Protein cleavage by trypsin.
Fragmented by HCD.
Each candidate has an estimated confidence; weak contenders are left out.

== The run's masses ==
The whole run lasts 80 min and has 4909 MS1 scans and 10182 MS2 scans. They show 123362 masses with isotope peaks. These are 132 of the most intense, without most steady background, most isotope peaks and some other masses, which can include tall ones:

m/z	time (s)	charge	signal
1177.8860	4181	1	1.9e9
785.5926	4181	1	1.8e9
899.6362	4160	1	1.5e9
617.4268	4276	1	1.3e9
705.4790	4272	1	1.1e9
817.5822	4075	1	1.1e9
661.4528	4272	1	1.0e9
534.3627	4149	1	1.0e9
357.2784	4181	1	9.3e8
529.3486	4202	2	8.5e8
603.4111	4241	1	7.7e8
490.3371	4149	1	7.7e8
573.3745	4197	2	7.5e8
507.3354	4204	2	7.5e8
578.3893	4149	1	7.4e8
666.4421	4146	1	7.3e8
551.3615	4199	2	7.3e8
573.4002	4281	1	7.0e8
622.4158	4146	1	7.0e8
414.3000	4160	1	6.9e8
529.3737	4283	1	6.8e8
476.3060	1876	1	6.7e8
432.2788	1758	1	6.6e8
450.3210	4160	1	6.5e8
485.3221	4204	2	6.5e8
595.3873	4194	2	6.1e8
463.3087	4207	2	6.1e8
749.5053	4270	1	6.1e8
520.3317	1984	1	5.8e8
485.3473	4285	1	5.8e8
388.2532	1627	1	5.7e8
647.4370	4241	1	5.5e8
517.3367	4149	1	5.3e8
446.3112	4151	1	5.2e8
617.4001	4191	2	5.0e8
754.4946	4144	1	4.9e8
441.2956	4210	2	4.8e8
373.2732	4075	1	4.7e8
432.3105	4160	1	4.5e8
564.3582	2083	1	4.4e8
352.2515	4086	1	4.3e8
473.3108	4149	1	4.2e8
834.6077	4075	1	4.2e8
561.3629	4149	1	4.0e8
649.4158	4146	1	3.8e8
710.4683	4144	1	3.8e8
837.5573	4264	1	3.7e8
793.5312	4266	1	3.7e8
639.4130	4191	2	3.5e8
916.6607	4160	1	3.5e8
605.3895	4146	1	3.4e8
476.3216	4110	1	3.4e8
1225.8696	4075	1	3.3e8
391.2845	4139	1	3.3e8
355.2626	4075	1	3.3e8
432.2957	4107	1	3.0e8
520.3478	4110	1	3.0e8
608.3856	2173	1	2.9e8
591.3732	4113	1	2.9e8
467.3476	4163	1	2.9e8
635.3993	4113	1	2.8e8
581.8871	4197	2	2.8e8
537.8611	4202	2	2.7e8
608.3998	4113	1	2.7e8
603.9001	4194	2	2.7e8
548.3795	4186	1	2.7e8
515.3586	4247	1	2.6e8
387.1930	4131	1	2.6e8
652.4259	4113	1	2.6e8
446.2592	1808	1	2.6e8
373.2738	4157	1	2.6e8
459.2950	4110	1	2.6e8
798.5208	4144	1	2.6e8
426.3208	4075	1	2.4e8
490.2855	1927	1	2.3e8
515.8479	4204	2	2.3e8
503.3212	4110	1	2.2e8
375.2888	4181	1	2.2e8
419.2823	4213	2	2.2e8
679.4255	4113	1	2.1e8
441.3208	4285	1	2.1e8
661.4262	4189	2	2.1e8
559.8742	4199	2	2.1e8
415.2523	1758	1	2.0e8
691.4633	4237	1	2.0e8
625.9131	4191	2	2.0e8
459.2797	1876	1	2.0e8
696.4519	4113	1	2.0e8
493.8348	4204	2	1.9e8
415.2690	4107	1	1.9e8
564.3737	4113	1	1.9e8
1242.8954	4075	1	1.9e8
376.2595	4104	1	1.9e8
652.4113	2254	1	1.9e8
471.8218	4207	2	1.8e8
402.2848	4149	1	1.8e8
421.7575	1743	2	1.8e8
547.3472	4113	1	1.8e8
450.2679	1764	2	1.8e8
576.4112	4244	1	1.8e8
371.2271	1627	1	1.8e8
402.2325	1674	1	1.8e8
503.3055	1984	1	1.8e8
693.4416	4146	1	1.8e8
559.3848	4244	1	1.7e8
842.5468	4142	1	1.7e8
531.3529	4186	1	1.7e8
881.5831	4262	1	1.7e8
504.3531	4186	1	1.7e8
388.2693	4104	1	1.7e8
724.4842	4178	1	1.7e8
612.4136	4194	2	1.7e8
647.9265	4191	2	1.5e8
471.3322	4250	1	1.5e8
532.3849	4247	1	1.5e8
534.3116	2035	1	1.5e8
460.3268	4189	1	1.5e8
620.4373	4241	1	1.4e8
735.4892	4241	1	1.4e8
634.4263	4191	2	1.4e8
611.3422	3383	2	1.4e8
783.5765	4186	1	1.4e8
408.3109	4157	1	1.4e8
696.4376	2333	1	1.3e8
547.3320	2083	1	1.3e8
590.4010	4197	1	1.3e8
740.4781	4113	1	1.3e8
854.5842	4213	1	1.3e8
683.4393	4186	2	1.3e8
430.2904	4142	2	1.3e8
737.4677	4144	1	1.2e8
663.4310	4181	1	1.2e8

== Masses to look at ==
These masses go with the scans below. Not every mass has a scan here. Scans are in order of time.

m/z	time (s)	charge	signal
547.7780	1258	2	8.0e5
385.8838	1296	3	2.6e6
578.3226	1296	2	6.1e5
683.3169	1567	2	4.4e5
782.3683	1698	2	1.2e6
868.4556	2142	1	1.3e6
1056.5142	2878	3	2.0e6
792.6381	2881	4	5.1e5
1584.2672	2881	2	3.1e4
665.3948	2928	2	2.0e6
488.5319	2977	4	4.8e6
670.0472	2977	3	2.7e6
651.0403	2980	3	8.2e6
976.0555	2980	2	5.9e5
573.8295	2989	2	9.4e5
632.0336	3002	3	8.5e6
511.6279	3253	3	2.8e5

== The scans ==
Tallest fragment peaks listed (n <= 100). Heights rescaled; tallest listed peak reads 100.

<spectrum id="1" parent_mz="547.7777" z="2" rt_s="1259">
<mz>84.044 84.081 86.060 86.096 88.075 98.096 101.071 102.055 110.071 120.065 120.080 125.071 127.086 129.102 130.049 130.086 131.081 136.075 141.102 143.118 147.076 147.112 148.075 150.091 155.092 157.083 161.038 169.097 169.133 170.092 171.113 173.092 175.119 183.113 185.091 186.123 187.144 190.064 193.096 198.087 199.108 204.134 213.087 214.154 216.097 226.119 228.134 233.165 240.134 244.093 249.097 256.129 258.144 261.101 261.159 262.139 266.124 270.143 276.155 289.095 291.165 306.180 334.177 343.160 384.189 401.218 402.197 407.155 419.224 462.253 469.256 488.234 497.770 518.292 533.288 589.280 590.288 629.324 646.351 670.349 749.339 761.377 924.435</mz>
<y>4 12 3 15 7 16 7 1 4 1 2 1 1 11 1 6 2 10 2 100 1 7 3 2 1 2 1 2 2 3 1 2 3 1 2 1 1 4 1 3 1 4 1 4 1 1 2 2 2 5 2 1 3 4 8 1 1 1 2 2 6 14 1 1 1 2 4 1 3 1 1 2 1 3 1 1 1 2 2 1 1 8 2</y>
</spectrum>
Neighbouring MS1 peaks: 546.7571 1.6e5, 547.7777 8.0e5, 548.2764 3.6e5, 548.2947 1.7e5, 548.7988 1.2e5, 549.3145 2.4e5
Interpretation: [+57.0215]-IYDQVQSGK - 90%
Peak assignments: 84.04: Q-NH3 immonium | 84.08: K-NH3 immonium | 86.10: L/I immonium | 101.07: Q immonium | 129.10: y1-H2O | 130.09: y1-NH3 | 136.08: Y immonium | 143.12: a1 | 147.11: y1 | 171.11: b1 | 186.12: y2-H2O | 198.09: int(QS-H2O) | 204.13: y2 | 216.10: int(QS) | 228.13: int(QV) | 244.09: int(DQ) | 291.17: y3 | 306.18: a2 | 334.18: b2 | 343.16: int(DQV) | 402.20: y4-NH3 | 407.16: int(YDQ) | 419.22: y4 | 518.29: y5 | 629.32: y6-NH3 | 646.35: y6 | 761.38: y7 | 924.44: y8

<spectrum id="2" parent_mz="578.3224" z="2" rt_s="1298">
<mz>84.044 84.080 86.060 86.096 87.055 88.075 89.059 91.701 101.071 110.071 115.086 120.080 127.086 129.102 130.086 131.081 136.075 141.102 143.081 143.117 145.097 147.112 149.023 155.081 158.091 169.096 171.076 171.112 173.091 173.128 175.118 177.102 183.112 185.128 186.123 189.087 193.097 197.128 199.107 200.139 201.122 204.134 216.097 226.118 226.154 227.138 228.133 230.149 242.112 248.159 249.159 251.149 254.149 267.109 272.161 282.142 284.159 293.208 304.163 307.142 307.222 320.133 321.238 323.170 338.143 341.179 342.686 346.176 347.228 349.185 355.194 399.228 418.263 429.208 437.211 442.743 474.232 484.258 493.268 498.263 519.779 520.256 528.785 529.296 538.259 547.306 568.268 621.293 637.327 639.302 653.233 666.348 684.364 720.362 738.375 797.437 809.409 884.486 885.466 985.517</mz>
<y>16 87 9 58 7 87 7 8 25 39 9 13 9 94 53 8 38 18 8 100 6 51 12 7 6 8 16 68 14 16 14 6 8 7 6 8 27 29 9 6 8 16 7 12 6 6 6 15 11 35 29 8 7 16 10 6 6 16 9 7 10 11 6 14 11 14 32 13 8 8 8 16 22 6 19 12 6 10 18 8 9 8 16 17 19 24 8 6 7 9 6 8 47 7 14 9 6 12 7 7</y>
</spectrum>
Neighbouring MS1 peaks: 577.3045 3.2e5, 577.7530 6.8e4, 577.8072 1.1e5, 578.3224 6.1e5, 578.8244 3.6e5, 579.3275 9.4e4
Interpretation: VATSIHEAVTK - 99%
Peak assignments: 84.04: E-H2O immonium | 84.08: K-NH3 immonium | 86.10: L/I immonium | 110.07: H immonium | 129.10: y1-H2O | 130.09: y1-NH3 | 143.12: a2 | 145.10: int(AT-CO) | 147.11: y1 | 155.08: int(AT-H2O) | 171.08: int(TS-H2O) | 171.11: b2 | 173.09: int(AT) | 173.13: int(SI-CO) | 183.11: int(SI-H2O) | 189.09: int(TS) | 201.12: int(SI) | 230.15: y2-H2O | 248.16: y2 | 251.15: int(IH) | 254.15: b3-H2O | 267.11: int(HE) | 272.16: b3 | 320.13: int(HEA-H2O) | 338.14: int(HEA) | 341.18: b4-H2O | 342.69: y6²⁺ | 347.23: y3 | 399.23: y7²⁺ | 418.26: y4 | 437.21: int(HEAV) | 442.74: y8²⁺ | 484.26: y9-H2O²⁺ | 493.27: y9²⁺ | 519.78: y10-H2O²⁺ | 528.79: y10²⁺ | 529.30: y5-H2O | 547.31: y5 | 666.35: y6-H2O | 684.36: y6 | 720.36: b7-H2O | 738.38: b7 | 809.41: b8 | 884.49: y8

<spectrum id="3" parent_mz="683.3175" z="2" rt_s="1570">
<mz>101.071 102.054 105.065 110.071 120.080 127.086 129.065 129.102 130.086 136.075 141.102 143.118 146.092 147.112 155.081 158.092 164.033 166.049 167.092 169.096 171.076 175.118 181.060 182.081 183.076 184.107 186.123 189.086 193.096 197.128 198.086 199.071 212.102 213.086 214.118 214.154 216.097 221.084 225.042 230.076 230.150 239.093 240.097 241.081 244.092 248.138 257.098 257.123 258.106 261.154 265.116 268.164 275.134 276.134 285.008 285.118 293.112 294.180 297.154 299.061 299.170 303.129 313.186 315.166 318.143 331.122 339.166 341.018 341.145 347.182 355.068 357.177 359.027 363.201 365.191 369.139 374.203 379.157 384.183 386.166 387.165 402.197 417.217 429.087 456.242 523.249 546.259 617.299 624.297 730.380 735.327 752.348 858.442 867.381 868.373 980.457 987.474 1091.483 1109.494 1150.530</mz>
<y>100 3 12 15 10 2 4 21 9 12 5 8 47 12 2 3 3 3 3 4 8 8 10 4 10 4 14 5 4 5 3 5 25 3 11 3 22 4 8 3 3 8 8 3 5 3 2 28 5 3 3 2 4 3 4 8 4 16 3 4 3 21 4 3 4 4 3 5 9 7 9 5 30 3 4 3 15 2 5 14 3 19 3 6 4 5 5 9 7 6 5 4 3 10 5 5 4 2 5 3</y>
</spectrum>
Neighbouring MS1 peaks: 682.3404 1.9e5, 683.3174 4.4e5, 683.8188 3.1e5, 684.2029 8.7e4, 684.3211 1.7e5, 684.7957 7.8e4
Interpretation: [+57.0215]-AQEIDQTNDFK - 85%
Peak assignments: 101.07: a1 | 102.05: E immonium | 120.08: F immonium | 129.07: b1 | 129.10: y1-H2O | 130.09: y1-NH3 | 147.11: y1 | 240.10: b2-NH3 | 257.12: b2 | 294.18: y2 | 331.12: int(TND) | 357.18: int(IDQ) | 369.14: b3-NH3 | 386.17: b3 | 523.25: y4 | 624.30: y5 | 735.33: y6-NH3 | 752.35: y6 | 867.38: y7 | 980.46: y8 | 1109.49: y9

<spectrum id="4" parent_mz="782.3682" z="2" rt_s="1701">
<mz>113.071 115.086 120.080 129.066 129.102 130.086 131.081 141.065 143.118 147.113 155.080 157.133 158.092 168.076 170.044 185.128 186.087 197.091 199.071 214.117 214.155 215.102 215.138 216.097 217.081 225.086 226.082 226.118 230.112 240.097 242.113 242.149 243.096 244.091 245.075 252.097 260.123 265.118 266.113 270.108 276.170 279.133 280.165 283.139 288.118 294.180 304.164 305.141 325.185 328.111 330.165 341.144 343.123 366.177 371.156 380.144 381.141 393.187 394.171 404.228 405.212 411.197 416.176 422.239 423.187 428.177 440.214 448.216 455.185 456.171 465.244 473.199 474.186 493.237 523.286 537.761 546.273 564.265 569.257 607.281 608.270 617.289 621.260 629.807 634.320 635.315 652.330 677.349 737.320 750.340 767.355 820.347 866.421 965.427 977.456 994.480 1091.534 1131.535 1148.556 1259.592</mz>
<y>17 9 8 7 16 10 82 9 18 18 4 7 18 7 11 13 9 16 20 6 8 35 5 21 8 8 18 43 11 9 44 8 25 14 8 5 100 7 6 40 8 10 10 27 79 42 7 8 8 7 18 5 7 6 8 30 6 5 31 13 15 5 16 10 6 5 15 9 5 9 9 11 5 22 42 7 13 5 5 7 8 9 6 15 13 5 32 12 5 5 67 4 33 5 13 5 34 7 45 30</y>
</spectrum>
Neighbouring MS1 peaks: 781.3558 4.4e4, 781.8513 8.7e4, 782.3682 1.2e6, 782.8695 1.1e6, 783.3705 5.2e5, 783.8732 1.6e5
Interpretation: [+57.0215]-TEQGPQVDETQFK - 70%
Peak assignments: 120.08: F immonium | 129.10: y1-H2O | 130.09: y1-NH3 | 131.08: a1 | 147.11: y1 | 155.08: int(GP) | 158.09: int(QG-CO) | 186.09: int(QG) | 215.10: int(VD) | 217.08: int(DE-CO) | 226.12: int(PQ) | 230.11: int(TQ) | 245.08: int(DE) | 260.12: a2 | 270.11: b2-H2O | 276.17: y2-H2O | 283.14: int(QGP) | 288.12: b2 | 294.18: y2 | 325.19: int(PQV) | 404.23: y3-H2O | 405.21: y3-NH3 | 411.20: int(QGPQ) | 416.18: b3 | 422.24: y3 | 440.21: int(PQVD) | 455.19: b4-H2O | 456.17: b4-NH3 | 473.20: b4 | 523.29: y4 | 537.76: y9-NH3²⁺ | 546.27: y9²⁺ | 569.26: int(PQVDE) | 629.81: y11-H2O²⁺ | 634.32: y5-H2O | 652.33: y5 | 767.36: y6 | 866.42: y7 | 977.46: y8-NH3 | 994.48: y8 | 1091.53: y9 | 1131.54: y10-NH3 | 1148.56: y10 | 1259.59: y11-NH3

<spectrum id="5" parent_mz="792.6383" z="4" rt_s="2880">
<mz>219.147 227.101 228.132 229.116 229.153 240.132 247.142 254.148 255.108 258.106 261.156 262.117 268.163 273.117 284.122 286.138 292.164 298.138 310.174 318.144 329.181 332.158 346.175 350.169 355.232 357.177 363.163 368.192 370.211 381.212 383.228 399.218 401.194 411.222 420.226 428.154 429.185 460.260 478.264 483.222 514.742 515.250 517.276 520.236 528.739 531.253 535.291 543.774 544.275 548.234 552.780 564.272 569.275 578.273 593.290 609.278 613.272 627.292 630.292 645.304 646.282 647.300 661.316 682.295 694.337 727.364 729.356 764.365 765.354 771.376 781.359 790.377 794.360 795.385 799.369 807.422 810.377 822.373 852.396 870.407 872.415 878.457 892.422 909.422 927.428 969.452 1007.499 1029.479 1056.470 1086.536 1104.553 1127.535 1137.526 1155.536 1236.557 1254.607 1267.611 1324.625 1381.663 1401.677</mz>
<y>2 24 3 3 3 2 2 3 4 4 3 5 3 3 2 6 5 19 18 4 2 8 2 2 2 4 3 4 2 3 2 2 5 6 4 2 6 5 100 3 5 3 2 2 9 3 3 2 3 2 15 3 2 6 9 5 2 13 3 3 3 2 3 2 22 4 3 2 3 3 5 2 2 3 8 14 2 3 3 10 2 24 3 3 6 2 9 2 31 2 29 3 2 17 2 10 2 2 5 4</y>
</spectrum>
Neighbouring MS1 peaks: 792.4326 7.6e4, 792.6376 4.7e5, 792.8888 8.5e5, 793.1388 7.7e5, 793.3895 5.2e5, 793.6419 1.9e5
Interpretation: SFGHPSSVAGEVVFNTGLGGYPEALTDPAYK - 99%
Peak assignments: 219.15: int(VF-CO) | 227.10: int(PE) | 228.13: int(VAG) | 229.12: int(EV) | 247.14: int(VF) | 255.11: int(NTG-H2O) | 258.11: int(AGE) | 262.12: int(FN) | 273.12: int(NTG) | 284.12: int(DPA) | 286.14: int(GEV) | 292.16: y2-H2O | 298.14: int(PEA) | 310.17: y2 | 318.14: int(GYP) | 329.18: int(TGLG) | 332.16: int(PAY) | 357.18: int(VAGE) | 363.16: int(FNT) | 381.21: y3 | 401.19: a4 | 411.22: int(PEAL) | 429.19: b4 | 478.26: y4 | 528.74: b11²⁺ | 543.77: y10-H2O²⁺ | 544.28: y10-H2O²⁺+i | 552.78: y10²⁺ | 578.27: b12²⁺ | 593.29: y5 | 613.27: b6 | 627.29: int(PEALTD) | 682.30: b7-H2O | 694.34: y6 | 771.38: a8 | 781.36: b8-H2O | 799.37: b8 | 807.42: y7 | 852.40: b9-H2O | 870.41: b9 | 878.46: y8 | 909.42: b10-H2O | 927.43: b10 | 1007.50: y9 | 1056.47: b11 | 1086.54: y10-H2O | 1104.55: y10 | 1137.53: b12-H2O | 1155.54: b12 | 1254.61: b13 | 1267.61: y11 | 1324.63: y12 | 1381.66: y13 | 1401.68: b14

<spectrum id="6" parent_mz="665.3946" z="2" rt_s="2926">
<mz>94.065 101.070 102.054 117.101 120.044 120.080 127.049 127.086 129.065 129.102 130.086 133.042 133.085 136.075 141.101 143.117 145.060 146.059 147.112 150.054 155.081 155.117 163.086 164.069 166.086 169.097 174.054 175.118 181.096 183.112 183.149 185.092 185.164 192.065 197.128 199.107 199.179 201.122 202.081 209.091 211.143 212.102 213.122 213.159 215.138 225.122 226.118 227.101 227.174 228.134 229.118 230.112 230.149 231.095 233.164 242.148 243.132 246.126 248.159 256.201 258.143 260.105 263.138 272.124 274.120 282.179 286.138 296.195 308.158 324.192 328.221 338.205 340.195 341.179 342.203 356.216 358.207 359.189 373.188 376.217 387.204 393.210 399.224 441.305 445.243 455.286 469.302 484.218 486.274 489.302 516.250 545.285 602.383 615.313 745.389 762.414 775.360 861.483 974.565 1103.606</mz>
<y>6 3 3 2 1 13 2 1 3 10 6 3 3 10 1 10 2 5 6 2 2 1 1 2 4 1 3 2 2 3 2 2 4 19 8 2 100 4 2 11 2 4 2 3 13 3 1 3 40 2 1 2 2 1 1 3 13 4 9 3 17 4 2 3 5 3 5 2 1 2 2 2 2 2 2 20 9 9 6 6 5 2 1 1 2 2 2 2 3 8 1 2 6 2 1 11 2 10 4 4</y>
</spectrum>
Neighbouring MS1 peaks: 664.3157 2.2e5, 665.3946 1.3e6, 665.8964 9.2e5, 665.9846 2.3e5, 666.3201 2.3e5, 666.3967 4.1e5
Interpretation: LIEIVC[+57.0215]LIQTK - 99%
Peak assignments: 101.07: Q immonium | 102.05: E immonium | 129.10: y1-H2O | 130.09: y1-NH3 | 133.04: C(cam) immonium | 147.11: y1 | 185.16: int(IV-CO) | 199.18: a2 | 212.10: int(QT-H2O) | 213.16: int(IV) | 215.14: int(IE-CO) | 225.12: int(IE-H2O) | 227.17: b2 | 230.11: int(QT) | 230.15: y2-H2O | 242.15: int(IQ) | 243.13: int(IE) | 246.13: int(C[+57.0215]L-CO) | 248.16: y2 | 260.11: int(VC[+57.0215]) | 274.12: int(C[+57.0215]L) | 324.19: int(EIV-H2O) | 328.22: a3 | 338.21: b3-H2O | 342.20: int(EIV) | 356.22: b3 | 358.21: y3-H2O | 359.19: y3-NH3 | 373.19: int(IVC[+57.0215]) | 376.22: y3 | 387.20: int(C[+57.0215]LI) | 441.31: a4 | 455.29: int(IEIV) | 469.30: b4 | 486.27: int(IVC[+57.0215]L) | 489.30: y4 | 602.38: y5 | 745.39: y6-NH3 | 762.41: y6 | 861.48: y7 | 974.57: y8 | 1103.61: y9

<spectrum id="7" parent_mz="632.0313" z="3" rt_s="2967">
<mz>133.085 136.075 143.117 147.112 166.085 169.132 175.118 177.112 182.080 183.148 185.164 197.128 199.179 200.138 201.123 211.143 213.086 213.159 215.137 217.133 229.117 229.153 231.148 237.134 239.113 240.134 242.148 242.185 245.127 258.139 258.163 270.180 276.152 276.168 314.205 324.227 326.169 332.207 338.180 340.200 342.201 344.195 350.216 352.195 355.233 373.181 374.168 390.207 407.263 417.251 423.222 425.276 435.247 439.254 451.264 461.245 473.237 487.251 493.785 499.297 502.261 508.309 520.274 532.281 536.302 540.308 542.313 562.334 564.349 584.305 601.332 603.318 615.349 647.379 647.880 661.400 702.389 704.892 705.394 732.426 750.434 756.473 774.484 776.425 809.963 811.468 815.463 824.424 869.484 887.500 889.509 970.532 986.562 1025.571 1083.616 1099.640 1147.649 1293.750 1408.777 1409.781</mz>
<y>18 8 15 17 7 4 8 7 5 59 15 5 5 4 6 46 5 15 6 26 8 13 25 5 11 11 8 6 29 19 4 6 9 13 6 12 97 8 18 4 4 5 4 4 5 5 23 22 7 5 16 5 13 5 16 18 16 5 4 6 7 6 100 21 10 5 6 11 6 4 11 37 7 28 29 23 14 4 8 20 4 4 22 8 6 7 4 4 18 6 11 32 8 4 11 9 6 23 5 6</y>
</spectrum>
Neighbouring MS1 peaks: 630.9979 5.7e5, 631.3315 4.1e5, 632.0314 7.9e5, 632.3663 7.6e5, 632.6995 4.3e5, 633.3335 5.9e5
Interpretation: KFPLDPLITHVLPFEK - 99%
Peak assignments: 147.11: y1 | 276.15: y2 | 276.17: b2 | 324.23: int(PLI) | 326.17: int(PLD) | 338.18: int(THV) | 350.22: int(HVL) | 352.20: int(ITH) | 374.17: int(PFE) | 423.22: y3 | 425.28: int(PLIT) | 435.25: y7²⁺ | 439.25: int(LDPL) | 451.26: int(ITHV) | 473.24: int(FPLD) | 487.25: int(LPFE) | 502.26: y4-H2O | 520.27: y4 | 536.30: int(PLDPL) | 540.31: y14³⁺ | 542.31: y9²⁺ | 562.33: int(PLITH) | 584.31: b5-NH3 | 601.33: b5 | 615.35: y5-H2O | 647.38: y11²⁺ | 647.88: y11²⁺+i | 661.40: int(PLITHV) | 704.89: y12²⁺ | 732.43: y6 | 809.96: b14²⁺ | 811.47: b7 | 869.48: y7 | 970.53: y8 | 1083.62: y9 | 1293.75: y11 | 1408.78: y12 | 1409.78: y12+i

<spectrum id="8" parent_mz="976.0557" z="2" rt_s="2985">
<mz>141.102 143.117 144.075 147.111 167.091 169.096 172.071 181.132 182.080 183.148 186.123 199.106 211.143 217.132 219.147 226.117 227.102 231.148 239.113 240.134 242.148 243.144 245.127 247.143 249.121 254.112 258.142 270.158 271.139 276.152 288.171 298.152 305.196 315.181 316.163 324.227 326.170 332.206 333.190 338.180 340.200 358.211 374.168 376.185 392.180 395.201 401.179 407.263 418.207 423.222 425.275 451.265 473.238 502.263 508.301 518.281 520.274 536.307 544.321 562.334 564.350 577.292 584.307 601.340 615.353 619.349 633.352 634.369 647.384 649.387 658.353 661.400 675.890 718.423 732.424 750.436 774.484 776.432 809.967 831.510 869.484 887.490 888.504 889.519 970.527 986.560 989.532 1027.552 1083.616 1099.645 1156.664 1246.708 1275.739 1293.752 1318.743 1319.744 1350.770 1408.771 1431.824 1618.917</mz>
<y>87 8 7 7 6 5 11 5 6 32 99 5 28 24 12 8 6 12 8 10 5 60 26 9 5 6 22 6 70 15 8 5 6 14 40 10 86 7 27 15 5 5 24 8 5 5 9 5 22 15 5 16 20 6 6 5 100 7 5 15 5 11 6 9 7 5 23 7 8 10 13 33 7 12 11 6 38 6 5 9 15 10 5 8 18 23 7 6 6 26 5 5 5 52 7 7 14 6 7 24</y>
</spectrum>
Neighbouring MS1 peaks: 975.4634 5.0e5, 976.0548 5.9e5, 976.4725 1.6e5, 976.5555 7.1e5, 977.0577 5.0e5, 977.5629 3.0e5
Against scan 7, this peptide measures about 57.02 Da heavier. Recurring here: scan 7's y4, y6, y7, y8, y9, y11, y11²⁺ and y12. Shifted by that mass: that scan's b2 to 333.19, b5 to 658.35.
Interpretation: [+57.0215]-KFPLDPLITHVLPFEK - 85%
Peak assignments: 147.11: y1 | 186.12: b1 | 258.14: y2-H2O | 276.15: y2 | 305.20: a2 | 315.18: b2-H2O | 316.16: b2-NH3 | 324.23: int(PLI) | 326.17: int(PLD) | 333.19: b2 | 338.18: int(THV) | 358.21: int(FPL) | 374.17: int(PFE) | 423.22: y3 | 425.28: int(PLIT) | 451.27: int(ITHV) | 473.24: int(FPLD) | 502.26: y4-H2O | 520.27: y4 | 536.31: int(PLDPL) | 562.33: int(PLITH) | 601.34: b10-H2O²⁺ | 615.35: y5-H2O | 633.35: y5 | 647.38: y11²⁺ | 649.39: int(PLDPLI) | 658.35: b5 | 661.40: int(PLITHV) | 732.42: y6 | 809.97: y14²⁺ | 869.48: y7 | 970.53: y8 | 1083.62: y9 | 1275.74: y11-H2O | 1293.75: y11 | 1318.74: b11 | 1319.74: b11+i | 1408.77: y12 | 1431.82: b12 | 1618.92: y14

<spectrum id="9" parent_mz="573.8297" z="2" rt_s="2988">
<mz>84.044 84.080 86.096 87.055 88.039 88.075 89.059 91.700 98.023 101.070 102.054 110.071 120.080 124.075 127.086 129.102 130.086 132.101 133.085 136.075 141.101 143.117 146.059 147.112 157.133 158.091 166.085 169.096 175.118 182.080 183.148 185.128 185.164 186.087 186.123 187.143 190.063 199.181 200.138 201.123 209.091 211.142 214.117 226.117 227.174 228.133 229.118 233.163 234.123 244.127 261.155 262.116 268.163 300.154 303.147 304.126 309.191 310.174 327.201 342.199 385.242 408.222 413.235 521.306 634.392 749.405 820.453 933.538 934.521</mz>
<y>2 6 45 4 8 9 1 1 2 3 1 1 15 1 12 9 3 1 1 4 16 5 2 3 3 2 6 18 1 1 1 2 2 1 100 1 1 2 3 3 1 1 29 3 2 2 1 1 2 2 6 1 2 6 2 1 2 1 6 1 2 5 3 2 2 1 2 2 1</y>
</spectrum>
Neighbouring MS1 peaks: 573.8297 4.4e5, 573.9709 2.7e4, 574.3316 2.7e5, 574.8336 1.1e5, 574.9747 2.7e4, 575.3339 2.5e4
Interpretation: NVIADILFNK - 99%
Peak assignments: 84.08: K-NH3 immonium | 86.10: L/I immonium | 87.06: a1 | 88.04: D immonium | 120.08: F immonium | 129.10: y1-H2O | 130.09: y1-NH3 | 147.11: y1 | 157.13: int(IA-CO) | 185.13: int(IA) | 186.12: a2 | 199.18: int(IL-CO) | 201.12: int(DI-CO) | 214.12: b2 | 227.17: int(IL) | 229.12: int(DI) | 234.12: int(FN-CO) | 244.13: y2-NH3 | 261.16: y2 | 262.12: int(FN) | 300.15: int(IAD) | 309.19: b3-H2O | 310.17: b3-NH3 | 327.20: b3 | 342.20: int(DIL) | 408.22: y3 | 413.24: int(IADI) | 521.31: y4 | 634.39: y5 | 820.45: y7 | 933.54: y8

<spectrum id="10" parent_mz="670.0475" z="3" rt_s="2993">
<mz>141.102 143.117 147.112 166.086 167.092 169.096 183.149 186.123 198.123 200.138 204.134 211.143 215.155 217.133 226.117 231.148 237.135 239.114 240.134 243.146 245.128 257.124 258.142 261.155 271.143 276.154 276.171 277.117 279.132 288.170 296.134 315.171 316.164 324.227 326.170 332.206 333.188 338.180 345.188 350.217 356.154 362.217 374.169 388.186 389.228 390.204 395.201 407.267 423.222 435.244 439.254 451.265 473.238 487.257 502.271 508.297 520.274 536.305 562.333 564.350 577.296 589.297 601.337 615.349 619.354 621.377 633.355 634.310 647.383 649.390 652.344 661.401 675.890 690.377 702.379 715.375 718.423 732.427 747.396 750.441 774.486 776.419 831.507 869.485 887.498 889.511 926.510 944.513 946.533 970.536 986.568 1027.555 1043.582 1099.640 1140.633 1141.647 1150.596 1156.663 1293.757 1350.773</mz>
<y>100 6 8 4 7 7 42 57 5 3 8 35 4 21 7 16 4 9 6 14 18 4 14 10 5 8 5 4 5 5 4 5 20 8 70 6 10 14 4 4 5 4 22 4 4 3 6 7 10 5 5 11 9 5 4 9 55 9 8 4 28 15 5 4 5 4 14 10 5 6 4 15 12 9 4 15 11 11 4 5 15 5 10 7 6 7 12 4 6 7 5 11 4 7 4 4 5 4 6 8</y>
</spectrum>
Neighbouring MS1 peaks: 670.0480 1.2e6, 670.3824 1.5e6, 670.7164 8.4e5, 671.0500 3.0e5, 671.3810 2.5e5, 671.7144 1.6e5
Against scan 8, the neutral mass is about 57.02 Da heavier. Recurring here: scan 8's y3, y4, y5, y6, y7, y8, y11 and y11²⁺. Shifted by that mass: that scan's b2 to 390.20, b5 to 715.38.
Interpretation: K[+114.0317]FPLDPLITHVLPFEK - 90%
Peak assignments: 147.11: y1 | 258.14: y2-H2O | 276.15: y2 | 390.20: b2 | 423.22: y3 | 435.24: y7²⁺ | 487.26: b3 | 502.27: y4-H2O | 520.27: y4 | 615.35: y5-H2O | 633.36: y5 | 647.38: y11²⁺ | 715.38: b5 | 732.43: y6 | 869.49: y7 | 970.54: y8 | 1293.76: y11

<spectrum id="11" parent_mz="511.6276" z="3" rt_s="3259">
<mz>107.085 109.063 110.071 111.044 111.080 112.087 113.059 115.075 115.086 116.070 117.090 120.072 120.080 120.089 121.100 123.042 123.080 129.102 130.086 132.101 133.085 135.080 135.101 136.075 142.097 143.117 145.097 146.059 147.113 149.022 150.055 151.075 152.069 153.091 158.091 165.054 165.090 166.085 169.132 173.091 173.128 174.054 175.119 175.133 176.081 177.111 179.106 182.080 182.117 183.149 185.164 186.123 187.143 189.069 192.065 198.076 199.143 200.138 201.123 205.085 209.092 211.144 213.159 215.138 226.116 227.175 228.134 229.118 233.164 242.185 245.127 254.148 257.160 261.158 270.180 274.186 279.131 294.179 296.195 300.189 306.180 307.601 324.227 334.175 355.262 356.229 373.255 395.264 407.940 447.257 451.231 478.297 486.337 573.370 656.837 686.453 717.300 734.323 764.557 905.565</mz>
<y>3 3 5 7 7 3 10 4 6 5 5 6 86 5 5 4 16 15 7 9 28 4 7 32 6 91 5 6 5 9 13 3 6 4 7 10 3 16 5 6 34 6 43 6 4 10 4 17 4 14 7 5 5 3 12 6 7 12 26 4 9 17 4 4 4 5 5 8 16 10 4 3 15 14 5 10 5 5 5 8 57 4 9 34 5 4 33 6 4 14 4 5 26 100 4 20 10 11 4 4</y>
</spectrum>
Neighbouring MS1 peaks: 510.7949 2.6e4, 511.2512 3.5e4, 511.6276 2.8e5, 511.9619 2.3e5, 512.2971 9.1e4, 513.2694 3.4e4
Interpretation: [+57.0215]-IYIDDGLISLVVR - 70%
Peak assignments: 112.09: R-NH3 immonium | 136.08: Y immonium | 143.12: a1 | 158.09: y1-NH3 | 173.13: int(IS-CO) | 175.12: y1 | 185.16: int(LV-CO) | 199.14: int(VV) | 201.12: int(IS) | 213.16: int(LV) | 227.18: int(LI) | 229.12: int(ID) | 257.16: y2-NH3 | 274.19: y2 | 300.19: int(SLV) | 306.18: a2 | 334.18: b2 | 356.23: y3-NH3 | 373.26: y3 | 447.26: b3 | 486.34: y4 | 573.37: y5 | 686.45: y6 | 734.32: b6

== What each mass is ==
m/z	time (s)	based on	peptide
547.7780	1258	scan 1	[+57.0215]-IYDQVQSGK
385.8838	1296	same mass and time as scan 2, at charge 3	VATSIHEAVTK
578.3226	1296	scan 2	VATSIHEAVTK
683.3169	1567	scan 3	[+57.0215]-AQEIDQTNDFK
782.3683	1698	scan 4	[+57.0215]-TEQGPQVDETQFK (uncertain)
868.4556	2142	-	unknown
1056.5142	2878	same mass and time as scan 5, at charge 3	SFGHPSSVAGEVVFNTGLGGYPEALTDPAYK
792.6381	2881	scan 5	SFGHPSSVAGEVVFNTGLGGYPEALTDPAYK
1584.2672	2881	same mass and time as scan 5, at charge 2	SFGHPSSVAGEVVFNTGLGGYPEALTDPAYK
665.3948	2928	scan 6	LIEIVC[+57.0215]LIQTK
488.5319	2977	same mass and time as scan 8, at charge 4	[+57.0215]-KFPLDPLITHVLPFEK
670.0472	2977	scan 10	K[+114.0317]FPLDPLITHVLPFEK
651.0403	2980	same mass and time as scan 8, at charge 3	[+57.0215]-KFPLDPLITHVLPFEK
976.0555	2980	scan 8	[+57.0215]-KFPLDPLITHVLPFEK
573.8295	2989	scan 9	NVIADILFNK
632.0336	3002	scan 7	KFPLDPLITHVLPFEK
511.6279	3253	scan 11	[+57.0215]-IYIDDGLISLVVR (uncertain)